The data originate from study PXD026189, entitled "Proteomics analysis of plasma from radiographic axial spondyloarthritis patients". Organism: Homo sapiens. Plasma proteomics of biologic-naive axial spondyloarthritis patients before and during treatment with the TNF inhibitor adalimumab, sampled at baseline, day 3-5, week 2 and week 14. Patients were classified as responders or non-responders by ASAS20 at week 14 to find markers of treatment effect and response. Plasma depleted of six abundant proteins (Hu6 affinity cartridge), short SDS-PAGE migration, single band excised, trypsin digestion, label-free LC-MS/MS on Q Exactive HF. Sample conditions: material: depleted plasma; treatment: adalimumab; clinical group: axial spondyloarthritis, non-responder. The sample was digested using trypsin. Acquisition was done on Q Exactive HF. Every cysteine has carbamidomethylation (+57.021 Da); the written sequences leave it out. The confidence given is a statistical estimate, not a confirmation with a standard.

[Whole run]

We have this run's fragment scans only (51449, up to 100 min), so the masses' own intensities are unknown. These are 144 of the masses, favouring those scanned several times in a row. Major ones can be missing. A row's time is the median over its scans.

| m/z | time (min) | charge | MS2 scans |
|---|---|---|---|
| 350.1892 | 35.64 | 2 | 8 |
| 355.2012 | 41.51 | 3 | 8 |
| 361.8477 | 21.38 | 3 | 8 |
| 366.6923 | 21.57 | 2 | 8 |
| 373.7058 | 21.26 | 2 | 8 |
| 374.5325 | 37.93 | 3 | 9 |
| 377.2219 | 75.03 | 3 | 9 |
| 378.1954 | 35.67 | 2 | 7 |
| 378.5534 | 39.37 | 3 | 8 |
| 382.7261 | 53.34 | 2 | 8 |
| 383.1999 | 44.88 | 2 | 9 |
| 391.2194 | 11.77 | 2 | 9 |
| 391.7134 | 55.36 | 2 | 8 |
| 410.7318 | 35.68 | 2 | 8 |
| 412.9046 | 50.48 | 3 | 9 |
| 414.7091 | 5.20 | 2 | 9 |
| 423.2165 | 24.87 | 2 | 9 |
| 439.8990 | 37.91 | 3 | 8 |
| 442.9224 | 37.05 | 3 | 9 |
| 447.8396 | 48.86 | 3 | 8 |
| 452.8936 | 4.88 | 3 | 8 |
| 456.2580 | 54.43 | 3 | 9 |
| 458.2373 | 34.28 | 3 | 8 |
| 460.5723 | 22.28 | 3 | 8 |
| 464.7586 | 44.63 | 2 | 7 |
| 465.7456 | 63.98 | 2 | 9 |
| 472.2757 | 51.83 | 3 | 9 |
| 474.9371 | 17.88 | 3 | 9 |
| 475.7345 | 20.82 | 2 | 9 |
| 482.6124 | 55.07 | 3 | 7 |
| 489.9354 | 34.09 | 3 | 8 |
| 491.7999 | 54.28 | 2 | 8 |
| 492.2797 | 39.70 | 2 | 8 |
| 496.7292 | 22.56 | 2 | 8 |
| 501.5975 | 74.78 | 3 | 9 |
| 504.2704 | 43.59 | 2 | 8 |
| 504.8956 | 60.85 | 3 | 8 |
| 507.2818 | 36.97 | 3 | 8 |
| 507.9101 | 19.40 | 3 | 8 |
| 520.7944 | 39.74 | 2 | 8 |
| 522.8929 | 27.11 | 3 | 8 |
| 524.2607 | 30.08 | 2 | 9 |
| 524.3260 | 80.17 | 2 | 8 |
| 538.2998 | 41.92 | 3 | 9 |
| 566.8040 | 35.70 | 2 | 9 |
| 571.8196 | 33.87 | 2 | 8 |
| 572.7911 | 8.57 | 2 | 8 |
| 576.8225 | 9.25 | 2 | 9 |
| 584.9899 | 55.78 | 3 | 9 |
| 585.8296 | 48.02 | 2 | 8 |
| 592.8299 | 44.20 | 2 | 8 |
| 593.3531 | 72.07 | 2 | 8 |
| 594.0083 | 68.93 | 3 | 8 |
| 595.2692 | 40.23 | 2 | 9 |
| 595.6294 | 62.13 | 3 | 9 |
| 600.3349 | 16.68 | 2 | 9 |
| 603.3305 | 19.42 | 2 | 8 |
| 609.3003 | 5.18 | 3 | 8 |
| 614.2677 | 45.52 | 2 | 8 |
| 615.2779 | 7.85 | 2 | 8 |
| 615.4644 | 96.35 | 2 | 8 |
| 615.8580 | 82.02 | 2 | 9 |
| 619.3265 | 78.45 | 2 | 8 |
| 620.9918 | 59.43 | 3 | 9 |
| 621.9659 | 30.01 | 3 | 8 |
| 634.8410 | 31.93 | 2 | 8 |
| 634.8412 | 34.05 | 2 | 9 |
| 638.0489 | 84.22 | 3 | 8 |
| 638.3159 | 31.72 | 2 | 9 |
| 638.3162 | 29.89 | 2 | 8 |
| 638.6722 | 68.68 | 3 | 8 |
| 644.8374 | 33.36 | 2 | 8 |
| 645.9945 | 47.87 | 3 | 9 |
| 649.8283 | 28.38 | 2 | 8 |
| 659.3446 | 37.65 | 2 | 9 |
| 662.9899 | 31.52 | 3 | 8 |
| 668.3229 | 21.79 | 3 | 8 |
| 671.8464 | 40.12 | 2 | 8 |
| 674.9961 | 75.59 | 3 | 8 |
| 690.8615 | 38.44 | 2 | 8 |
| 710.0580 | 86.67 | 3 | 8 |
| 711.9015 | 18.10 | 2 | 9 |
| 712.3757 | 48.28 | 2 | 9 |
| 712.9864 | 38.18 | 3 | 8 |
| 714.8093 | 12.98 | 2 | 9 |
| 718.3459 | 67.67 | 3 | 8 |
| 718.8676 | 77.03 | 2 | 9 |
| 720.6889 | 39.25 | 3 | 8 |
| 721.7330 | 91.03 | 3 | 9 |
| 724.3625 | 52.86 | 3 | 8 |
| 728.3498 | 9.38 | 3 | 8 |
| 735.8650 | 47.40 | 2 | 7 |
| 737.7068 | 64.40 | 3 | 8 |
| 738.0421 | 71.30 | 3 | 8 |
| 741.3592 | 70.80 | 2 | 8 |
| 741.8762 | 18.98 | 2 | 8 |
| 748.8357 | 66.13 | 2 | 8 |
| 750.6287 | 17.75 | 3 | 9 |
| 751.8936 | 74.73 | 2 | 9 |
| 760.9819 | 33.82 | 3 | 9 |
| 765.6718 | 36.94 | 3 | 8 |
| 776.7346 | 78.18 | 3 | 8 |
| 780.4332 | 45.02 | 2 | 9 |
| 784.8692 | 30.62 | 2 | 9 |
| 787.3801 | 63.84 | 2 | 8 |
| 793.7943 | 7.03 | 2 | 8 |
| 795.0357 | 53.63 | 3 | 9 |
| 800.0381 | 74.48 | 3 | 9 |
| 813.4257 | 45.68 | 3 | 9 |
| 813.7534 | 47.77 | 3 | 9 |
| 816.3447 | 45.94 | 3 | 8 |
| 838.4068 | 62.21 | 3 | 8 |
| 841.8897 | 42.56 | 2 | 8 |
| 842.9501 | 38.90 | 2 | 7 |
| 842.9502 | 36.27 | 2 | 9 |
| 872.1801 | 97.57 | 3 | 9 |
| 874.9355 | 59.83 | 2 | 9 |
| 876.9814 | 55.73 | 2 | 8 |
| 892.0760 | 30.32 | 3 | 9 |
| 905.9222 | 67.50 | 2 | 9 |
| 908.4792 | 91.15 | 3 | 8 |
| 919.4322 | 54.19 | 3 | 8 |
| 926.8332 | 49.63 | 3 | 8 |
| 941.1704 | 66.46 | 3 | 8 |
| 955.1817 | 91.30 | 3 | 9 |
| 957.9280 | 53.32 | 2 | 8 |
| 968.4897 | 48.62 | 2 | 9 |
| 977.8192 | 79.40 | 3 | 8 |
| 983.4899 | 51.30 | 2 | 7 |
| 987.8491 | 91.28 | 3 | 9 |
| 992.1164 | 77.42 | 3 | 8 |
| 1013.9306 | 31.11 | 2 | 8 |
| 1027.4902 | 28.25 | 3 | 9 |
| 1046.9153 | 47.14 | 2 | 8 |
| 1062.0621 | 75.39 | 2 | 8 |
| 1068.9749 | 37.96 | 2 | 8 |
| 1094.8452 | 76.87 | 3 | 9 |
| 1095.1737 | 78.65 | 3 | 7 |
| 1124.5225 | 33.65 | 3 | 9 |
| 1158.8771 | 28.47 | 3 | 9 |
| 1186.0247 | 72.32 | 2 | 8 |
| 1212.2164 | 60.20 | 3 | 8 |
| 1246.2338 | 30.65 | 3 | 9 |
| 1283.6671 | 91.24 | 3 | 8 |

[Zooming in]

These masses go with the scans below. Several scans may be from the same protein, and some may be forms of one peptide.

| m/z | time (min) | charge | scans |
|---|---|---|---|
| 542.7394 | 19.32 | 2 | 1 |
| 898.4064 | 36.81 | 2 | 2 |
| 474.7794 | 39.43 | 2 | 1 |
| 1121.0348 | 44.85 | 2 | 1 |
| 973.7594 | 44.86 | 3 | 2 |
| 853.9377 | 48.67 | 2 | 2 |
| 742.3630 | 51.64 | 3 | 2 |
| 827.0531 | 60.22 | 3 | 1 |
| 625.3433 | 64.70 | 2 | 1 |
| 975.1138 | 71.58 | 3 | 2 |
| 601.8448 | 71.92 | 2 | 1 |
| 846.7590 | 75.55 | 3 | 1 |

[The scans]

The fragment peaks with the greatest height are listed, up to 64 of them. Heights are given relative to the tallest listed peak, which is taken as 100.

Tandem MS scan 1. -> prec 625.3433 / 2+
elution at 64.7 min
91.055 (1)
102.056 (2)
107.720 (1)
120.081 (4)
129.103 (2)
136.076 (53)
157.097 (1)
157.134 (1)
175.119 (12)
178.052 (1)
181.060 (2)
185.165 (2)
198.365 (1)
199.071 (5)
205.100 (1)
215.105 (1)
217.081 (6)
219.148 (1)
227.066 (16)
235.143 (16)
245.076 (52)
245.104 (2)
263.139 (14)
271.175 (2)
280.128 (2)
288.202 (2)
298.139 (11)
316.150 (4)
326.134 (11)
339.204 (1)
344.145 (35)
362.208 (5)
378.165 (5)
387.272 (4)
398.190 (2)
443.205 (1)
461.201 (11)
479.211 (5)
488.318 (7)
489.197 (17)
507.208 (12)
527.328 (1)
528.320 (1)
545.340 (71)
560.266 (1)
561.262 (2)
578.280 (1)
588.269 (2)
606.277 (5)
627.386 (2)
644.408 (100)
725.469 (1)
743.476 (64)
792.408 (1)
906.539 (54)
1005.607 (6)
Assigned peaks:
175.12: y1 +R
288.20: y2 +L
387.27: y3 +V
488.32: y4 +T
545.34: y5 +G
644.41: y6 +V
743.48: y7 +V
906.54: y8 +Y
1005.61: y9 +V
245.08: b2 +ED
344.15: b3 +V
507.21: b4 +Y
606.28: b5 +V
271.18: y2-NH3
527.33: y5-H2O
627.39: y6-NH3
725.47: y7-H2O
227.07: b2-H2O
326.13: b3-H2O
489.20: b4-H2O
588.27: b5-H2O
102.06: a1
217.08: a2
316.15: a3
479.21: a4
578.28: a5
129.10: int. VG-CO
157.10: int. VG
215.11: int. DV
235.14: int. VY-CO
263.14: int. VY
362.21: int. VYV
378.17: int. DVY
136.08: imm Y
Best match: EDVYVVGTVLR - 99%
Protein: C4b-binding protein alpha chain (C4BPA, P04003)

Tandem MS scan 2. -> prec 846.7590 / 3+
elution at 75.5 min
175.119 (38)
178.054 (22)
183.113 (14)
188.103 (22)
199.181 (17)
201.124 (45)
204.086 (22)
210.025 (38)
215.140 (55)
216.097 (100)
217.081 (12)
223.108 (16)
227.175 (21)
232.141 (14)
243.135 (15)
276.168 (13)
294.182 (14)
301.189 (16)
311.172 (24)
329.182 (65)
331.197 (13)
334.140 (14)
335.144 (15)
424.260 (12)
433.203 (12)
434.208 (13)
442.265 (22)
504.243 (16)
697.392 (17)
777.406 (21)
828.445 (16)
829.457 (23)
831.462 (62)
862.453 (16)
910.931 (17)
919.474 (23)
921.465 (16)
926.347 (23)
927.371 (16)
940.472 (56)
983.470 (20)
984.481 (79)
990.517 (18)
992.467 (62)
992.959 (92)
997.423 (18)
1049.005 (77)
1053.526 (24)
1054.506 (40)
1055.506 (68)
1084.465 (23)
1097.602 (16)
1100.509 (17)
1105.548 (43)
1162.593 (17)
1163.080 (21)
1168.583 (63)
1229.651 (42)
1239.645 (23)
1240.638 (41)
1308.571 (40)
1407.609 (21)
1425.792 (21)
Assigned peaks:
175.12: y1 +R
276.17: y2 +T
984.48: y16++
1049.01: y17++ +E
1105.55: y18++ +L
215.14: b2 +LT
329.18: b3 +N
442.27: b4 +L
311.17: b3-H2O
424.26: b4-H2O
301.19: a3
Best match: LTNLEYMLESEDRGVQRDLTR - 90%
Protein: Inactive serine/threonine-protein kinase TEX14 (TEX14, Q8IWB6)

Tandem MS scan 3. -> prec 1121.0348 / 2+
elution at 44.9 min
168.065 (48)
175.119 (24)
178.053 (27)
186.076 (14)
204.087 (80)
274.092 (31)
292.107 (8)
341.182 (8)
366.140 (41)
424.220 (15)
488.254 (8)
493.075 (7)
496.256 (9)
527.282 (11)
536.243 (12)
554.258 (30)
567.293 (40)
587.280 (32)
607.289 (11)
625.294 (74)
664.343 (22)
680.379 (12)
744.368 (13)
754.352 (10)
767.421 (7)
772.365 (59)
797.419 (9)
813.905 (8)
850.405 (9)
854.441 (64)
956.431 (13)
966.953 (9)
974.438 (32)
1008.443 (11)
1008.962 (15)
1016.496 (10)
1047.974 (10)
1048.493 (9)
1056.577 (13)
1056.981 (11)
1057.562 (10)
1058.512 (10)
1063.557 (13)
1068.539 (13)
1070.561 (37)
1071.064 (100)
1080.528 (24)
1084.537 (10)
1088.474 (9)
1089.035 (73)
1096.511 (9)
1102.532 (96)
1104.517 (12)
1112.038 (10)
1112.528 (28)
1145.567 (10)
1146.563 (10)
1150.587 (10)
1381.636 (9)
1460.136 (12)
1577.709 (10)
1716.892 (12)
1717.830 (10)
Assigned peaks:
424.22: y3 +NYK
587.28: y4 +Y
797.42: y6 +PI
854.44: y7 +G
1058.51: y9 +GF
1145.57: y10 +S
1577.71: y14
1008.44: y18++
1056.98: y19++ +P
341.18: b3 +KPD
527.28: b5 +VS
664.34: b6 +H
850.41: b8 +GE
1096.51: b10 +M(ox)V
1047.97: b19++
1048.49: y19-NH3++
1089.04: precursor-CH4SO++
1112.04: precursor-H2O++
1112.53: precursor-NH3++
536.24: int. PDVSH
554.26: int. IYNY
1146.56: y10 isotope
Best match: KPDVSHGEM(ox)VSGFGPIYNYK - 99%
Protein: C4b-binding protein alpha chain (C4BPA, P04003)

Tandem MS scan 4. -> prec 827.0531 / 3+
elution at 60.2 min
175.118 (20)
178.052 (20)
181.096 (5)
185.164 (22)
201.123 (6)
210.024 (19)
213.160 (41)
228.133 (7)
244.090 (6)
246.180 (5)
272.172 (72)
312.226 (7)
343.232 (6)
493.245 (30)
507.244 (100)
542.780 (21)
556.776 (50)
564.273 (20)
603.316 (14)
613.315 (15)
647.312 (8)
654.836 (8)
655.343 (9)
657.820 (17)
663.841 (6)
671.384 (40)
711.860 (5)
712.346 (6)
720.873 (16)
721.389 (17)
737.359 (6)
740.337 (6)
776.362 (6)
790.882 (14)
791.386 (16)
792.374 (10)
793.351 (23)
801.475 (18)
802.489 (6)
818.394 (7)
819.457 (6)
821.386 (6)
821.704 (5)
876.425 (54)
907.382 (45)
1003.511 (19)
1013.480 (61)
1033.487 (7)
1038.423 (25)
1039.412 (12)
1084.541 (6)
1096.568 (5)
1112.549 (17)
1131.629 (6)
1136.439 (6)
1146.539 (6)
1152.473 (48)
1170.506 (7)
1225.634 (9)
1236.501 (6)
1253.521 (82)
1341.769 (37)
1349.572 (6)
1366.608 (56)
Assigned peaks:
175.12: y1 +R
272.17: y2 +P
564.27: y4 +YE
793.35: y6 +N(deam)N
907.38: y7 +N
1038.42: y8 +M
1152.47: y9 +N
1253.52: y10 +T
1366.61: y11 +I
244.09: b2 +DQ
876.43: b7
1013.48: b8 +H
507.24: b8++
1112.55: b9 +V
556.78: b9++
1225.63: b10 +I
613.32: b10++
663.84: b11++ +T
720.87: b12++ +N
1236.50: y10-NH3
1349.57: y11-NH3
654.84: b11-H2O++
711.86: b12-H2O++
712.35: b12-NH3++
185.16: int. VI-CO
213.16: int. VI
655.34: b11-H2O++ isotope
Best match: DQTIRFDHVITNMNN(deam)NYEPR picked at isotope +1 - 90%
Protein: Complement C1q subcomponent subunit B (C1QB, P02746)

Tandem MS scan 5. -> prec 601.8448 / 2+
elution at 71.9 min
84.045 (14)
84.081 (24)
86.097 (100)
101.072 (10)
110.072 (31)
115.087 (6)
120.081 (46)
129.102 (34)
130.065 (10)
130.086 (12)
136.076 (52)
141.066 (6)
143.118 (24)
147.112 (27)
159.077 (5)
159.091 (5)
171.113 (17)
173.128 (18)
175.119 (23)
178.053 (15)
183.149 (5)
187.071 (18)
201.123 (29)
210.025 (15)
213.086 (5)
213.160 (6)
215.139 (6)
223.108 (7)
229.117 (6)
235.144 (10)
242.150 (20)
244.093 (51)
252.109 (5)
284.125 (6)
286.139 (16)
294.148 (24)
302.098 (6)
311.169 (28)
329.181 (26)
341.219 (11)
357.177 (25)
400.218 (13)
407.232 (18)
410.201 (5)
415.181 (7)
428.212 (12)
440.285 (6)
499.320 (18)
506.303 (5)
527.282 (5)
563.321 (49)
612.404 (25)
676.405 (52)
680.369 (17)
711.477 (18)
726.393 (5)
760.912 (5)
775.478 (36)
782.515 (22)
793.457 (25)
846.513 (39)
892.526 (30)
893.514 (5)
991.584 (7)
Assigned peaks:
147.11: y1 +K
294.15: y2 +M(ox)
407.23: y3 +L
506.30: y4 +V
563.32: y5 +G
676.41: y6 +I
775.48: y7 +V
846.51: y8 +A
187.07: b2 +AD
244.09: b3 +G
357.18: b4 +L
428.21: b5 +A
527.28: b6 +V
129.10: y1-H2O
130.09: y1-NH3
499.32: y5-CH4SO
612.40: y6-CH4SO
711.48: y7-CH4SO
782.52: y8-CH4SO
410.20: b5-H2O
159.08: a2
329.18: a4
400.22: a5
242.15: int. GLA
286.14: int. DGL
341.22: int. GLAV
84.08: imm K-NH3
86.10: imm L/I
Best match: ADGLAVIGVLM(ox)K - 99%
Protein: Carbonic anhydrase 1 (CA1, P00915)

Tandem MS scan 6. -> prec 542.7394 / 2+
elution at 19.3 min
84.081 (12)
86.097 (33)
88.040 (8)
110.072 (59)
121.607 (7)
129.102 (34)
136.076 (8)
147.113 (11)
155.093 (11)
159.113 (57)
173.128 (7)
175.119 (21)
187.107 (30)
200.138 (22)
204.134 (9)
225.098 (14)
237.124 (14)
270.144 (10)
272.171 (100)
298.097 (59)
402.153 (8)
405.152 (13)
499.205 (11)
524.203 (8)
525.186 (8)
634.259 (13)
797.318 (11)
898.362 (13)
Assigned peaks:
175.12: y1 +R
272.17: y2 +P
634.26: y5 +SCD
797.32: y6 +Y
898.36: y7 +T
187.11: b2 +SV
270.14: b3-H2O
159.11: a2
88.04: imm D
136.08: imm Y
Best match: SVTYSCDPR - 99%
Protein: C4b-binding protein alpha chain (C4BPA, P04003)

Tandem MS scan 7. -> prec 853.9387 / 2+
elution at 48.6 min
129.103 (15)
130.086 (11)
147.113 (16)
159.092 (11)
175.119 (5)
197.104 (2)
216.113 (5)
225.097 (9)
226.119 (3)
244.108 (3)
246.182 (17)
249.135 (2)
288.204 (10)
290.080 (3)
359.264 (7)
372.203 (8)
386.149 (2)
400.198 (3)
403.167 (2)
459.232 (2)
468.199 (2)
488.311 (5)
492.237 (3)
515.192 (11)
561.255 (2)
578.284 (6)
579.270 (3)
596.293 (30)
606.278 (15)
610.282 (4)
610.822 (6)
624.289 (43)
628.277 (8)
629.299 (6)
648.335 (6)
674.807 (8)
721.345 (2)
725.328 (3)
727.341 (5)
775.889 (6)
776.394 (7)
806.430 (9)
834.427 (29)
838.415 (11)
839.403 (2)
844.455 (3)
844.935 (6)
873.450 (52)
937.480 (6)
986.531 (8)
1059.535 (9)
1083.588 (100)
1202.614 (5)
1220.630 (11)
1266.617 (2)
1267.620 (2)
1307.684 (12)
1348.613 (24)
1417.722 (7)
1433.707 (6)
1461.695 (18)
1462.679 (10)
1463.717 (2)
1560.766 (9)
Assigned peaks:
147.11: y1 +K
246.18: y2 +V
359.26: y3 +I
488.31: y4 +E
648.34: y5 +C
776.39: y6 +Q
873.45: y7 +P
986.53: y8 +L
1083.59: y9 +P
1220.63: y10 +H
610.82: y10++
1307.68: y11 +S
775.89: y13++ +GW
400.20: b4
624.29: b6 +SH
721.35: b7 +P
834.43: b8 +L
1059.54: b10 +PQ
610.28: b11++ +C
1348.61: b12 +E
674.81: b12++
1461.70: b13 +I
1560.77: b14 +V
130.09: y1-NH3
606.28: b6-H2O
129.10: a2
372.20: a4
596.29: a6
806.43: a8
1433.71: a13
844.94: precursor-H2O++
197.10: int. SH-CO
216.11: int. GW-CO
225.10: int. SH
226.12: int. PQ
244.11: int. GW
290.08: int. CE
386.15: int. PQC
403.17: int. CEI
468.20: int. GWSH
515.19: int. PQCE
628.28: int. PQCEI
725.33: int. PLPQCE
727.34: int. PQCEIV
159.09: imm W
Best match: GVGWSHPLPQCEIVK - 99%
Protein: C4b-binding protein alpha chain (C4BPA, P04003)

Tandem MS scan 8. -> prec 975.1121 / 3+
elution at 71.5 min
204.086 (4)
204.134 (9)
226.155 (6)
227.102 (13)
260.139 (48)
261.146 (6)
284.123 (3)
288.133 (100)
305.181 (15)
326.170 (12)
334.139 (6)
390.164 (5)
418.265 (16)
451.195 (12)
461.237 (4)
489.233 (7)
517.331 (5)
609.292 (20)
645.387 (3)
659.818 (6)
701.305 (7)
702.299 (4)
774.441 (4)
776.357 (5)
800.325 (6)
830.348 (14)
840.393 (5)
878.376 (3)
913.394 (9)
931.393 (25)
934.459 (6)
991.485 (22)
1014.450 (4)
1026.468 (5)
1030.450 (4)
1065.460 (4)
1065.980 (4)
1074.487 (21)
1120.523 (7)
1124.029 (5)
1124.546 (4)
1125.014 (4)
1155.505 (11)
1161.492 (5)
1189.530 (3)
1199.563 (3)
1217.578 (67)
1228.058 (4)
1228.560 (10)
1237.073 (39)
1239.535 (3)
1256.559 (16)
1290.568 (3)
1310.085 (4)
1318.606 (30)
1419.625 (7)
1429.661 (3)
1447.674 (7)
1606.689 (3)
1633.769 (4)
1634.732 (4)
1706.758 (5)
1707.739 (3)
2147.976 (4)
Assigned peaks:
204.13: y2 +GK
305.18: y3 +T
418.27: y4 +L
517.33: y5 +V
645.39: y6 +Q
774.44: y7 +E
934.46: y8 +C
991.49: y9 +G
1120.52: y10 +E
1217.58: y11 +P
609.29: y11++
1318.61: y12 +T
659.82: y12++
1447.67: y13 +E
1633.77: y14 +W
2147.98: y18
1074.49: y18++
1124.03: y19++ +V
1237.07: y21++ +PE
288.13: b2 +TW
451.20: b3 +Y
776.36: b6 +PEV
1290.57: b10
1706.76: b13 +WET
1310.09: b21++
1199.56: y11-H2O
1429.66: y13-H2O
1065.98: y18-NH3++
1228.06: y21-H2O++
1228.56: y21-NH3++
260.14: a2
226.16: int. PK
227.10: int. PE
284.12: int. PEG
326.17: int. PEV
390.16: int. YPE
489.23: int. YPEV
701.31: int. PKCEW
830.35: int. PKCEWE
Best match: TWYPEVPKCEWETPEGCEQVLTGK - 99%
Protein: C4b-binding protein alpha chain (C4BPA, P04003)

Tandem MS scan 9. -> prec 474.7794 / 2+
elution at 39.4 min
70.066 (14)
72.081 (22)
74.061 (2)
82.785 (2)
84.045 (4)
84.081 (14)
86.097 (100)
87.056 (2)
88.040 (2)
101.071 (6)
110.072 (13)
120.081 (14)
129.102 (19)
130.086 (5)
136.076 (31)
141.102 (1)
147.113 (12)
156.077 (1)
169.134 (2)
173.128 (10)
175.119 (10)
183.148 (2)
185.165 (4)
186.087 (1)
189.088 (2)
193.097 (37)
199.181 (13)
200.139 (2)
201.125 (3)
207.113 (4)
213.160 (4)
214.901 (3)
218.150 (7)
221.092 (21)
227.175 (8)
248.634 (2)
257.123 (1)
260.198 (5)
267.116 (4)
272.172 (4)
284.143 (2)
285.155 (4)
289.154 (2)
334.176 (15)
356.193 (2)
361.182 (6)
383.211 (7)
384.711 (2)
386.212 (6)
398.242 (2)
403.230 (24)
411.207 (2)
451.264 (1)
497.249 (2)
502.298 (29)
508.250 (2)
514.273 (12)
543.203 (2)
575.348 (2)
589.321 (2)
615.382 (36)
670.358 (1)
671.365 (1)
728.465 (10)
Assigned peaks:
147.11: y1 +K
218.15: y2 +A
403.23: y4 +GQ
502.30: y5 +V
615.38: y6 +L
728.47: y7 +I
221.09: b2 +GY
334.18: b3 +I
129.10: y1-H2O
130.09: y1-NH3
200.14: y2-H2O
201.13: y2-NH3
193.10: a2
185.17: int. LV-CO
186.09: int. GQ
199.18: int. IL-CO
213.16: int. LV
227.18: int. IL
257.12: int. GQA
285.16: int. VGQ
356.19: int. VGQA
398.24: int. LVGQ
72.08: imm V
84.05: imm Q-NH3
84.08: imm K-NH3
86.10: imm L/I
101.07: imm Q
136.08: imm Y
Best match: GYILVGQAK - 99%
Protein: C4b-binding protein alpha chain (C4BPA, P04003)

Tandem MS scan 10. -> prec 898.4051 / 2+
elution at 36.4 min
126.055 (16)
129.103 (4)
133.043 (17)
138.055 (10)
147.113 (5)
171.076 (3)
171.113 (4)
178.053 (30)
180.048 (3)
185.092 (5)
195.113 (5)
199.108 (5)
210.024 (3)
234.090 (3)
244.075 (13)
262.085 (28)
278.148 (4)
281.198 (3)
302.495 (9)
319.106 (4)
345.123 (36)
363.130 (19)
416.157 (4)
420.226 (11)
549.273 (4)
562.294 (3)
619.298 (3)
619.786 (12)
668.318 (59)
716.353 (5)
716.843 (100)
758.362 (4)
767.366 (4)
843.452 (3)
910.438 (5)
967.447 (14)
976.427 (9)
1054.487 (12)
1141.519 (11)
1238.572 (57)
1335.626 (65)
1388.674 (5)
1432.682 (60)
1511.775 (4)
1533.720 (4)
Assigned peaks: no assignments
Best match: not identified

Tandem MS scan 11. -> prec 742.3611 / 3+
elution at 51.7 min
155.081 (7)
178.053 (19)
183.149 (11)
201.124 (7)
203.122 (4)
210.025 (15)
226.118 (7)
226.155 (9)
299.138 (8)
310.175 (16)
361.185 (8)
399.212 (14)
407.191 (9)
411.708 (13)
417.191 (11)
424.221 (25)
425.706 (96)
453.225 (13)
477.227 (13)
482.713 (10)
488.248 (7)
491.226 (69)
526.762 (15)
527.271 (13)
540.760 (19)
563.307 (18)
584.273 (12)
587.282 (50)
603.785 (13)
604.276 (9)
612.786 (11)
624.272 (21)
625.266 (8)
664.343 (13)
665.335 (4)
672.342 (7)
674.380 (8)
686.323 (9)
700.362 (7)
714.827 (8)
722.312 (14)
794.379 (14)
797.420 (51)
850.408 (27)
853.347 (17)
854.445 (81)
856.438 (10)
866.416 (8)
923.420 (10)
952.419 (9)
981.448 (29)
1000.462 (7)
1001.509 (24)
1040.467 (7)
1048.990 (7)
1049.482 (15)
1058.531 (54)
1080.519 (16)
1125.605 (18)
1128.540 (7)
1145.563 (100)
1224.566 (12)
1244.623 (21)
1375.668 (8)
Compared with scan 3, the neutral mass is about 15.99 Da lighter. Recurring here: scan 3's b6, b8, y3, y4, y6, y7, y9 and y10. Moved by the same mass, divided by the ion's charge: that scan's b10 to 1080.52, y18++ to 1000.46, y19++ to 1048.99.
Assigned peaks:
310.18: y2 +YK
424.22: y3 +N
587.28: y4 +Y
700.36: y5 +I
797.42: y6 +P
399.21: y6++
854.45: y7 +G
1001.51: y8 +F
1058.53: y9 +G
1145.56: y10 +S
1244.62: y11 +V
1375.67: y12 +M
1000.46: y18++
1048.99: y19++ +P
226.16: b2 +KP
664.34: b6
361.19: b7++ +G
850.41: b8 +E
425.71: b8++
981.45: b9 +M
491.23: b9++
1080.52: b10 +V
540.76: b10++
584.27: b11++ +S
1224.57: b12 +G
612.79: b12++
686.32: b13++ +F
714.83: b14++ +G
407.19: y3-NH3
1128.54: y10-NH3
1040.47: y19-NH3++
417.19: b8-NH3++
482.71: b9-NH3++
603.79: b12-H2O++
604.28: b12-NH3++
155.08: int. GP
488.25: int. PIYN
Best match: KPDVSHGEMVSGFGPIYNYK - 99%
Protein: C4b-binding protein alpha chain (C4BPA, P04003)

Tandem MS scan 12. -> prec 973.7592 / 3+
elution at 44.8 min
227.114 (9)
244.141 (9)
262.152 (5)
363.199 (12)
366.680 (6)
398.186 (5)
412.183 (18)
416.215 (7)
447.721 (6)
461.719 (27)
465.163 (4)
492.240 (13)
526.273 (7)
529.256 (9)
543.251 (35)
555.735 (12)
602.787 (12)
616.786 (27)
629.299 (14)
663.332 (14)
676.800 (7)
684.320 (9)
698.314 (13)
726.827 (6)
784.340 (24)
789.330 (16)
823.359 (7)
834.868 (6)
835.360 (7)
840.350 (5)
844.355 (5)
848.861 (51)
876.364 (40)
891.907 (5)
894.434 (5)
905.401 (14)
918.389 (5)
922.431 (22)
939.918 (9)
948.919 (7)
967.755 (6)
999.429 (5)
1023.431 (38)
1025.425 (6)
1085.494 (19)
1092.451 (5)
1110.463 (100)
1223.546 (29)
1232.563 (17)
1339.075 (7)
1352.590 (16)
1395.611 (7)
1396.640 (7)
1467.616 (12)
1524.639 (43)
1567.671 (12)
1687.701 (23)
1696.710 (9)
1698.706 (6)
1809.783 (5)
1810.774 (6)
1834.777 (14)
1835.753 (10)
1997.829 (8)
Assigned peaks:
262.15: y2 +SR
363.20: y3 +T
492.24: y4 +E
629.30: y5 +H
789.33: y6 +C
876.36: y7 +S
1023.43: y8 +F
1110.46: y9 +S
555.74: y9++
1223.55: y10 +I
1352.59: y11 +E
676.80: y11++
1467.62: y12 +D
1524.64: y13 +G
1687.70: y14 +Y
844.36: y14++
1834.78: y15 +F
1997.83: y16 +Y
999.43: y16++
244.14: b2 +SR
526.27: b5 +PAN
663.33: b6 +H
823.36: b7 +C
412.18: b7++
922.43: b8 +V
461.72: b8++
1085.49: b9 +Y
543.25: b9++
1232.56: b10 +F
616.79: b10++
698.31: b11++ +Y
726.83: b12++ +G
1567.67: b13 +D
784.34: b13++
1696.71: b14 +E
848.86: b14++
905.40: b15++ +I
948.92: b16++ +S
1092.45: y9-H2O
227.11: b2-NH3
840.35: b14-NH3++
939.92: b16-H2O++
894.43: a8
967.76: precursor-H2O+++
465.16: int. YGDE
Best match: SRPANHCVYFYGDEISFSCHETSR - 99%
Protein: C4b-binding protein alpha chain (C4BPA, P04003)

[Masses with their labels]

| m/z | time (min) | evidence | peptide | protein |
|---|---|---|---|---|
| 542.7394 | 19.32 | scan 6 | SVTYSCDPR | C4BPA |
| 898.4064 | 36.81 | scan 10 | unknown | - |
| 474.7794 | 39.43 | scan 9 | GYILVGQAK | C4BPA |
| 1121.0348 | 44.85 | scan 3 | KPDVSHGEM(ox)VSGFGPIYNYK | C4BPA |
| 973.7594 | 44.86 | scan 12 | SRPANHCVYFYGDEISFSCHETSR | C4BPA |
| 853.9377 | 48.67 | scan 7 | GVGWSHPLPQCEIVK | C4BPA |
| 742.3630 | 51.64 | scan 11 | KPDVSHGEMVSGFGPIYNYK | C4BPA |
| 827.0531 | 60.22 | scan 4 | DQTIRFDHVITNMNN(deam)NYEPR picked at isotope +1 | C1QB |
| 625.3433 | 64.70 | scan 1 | EDVYVVGTVLR | C4BPA |
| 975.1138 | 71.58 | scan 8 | TWYPEVPKCEWETPEGCEQVLTGK | C4BPA |
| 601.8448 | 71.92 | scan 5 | ADGLAVIGVLM(ox)K | CA1 |
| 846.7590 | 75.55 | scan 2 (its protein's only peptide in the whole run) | LTNLEYMLESEDRGVQRDLTR | TEX14 (rests on one peptide) |

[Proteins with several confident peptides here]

- Scans 1, 3, 6, 7, 8, 9, 11 and 12: 7 peptides of C4b-binding protein alpha chain (C4BPA, P04003). These scans cover residues 160-174, 198-206, 241-260, 319-329, 381-404, 457-465 and 530-553 of its 597 residues.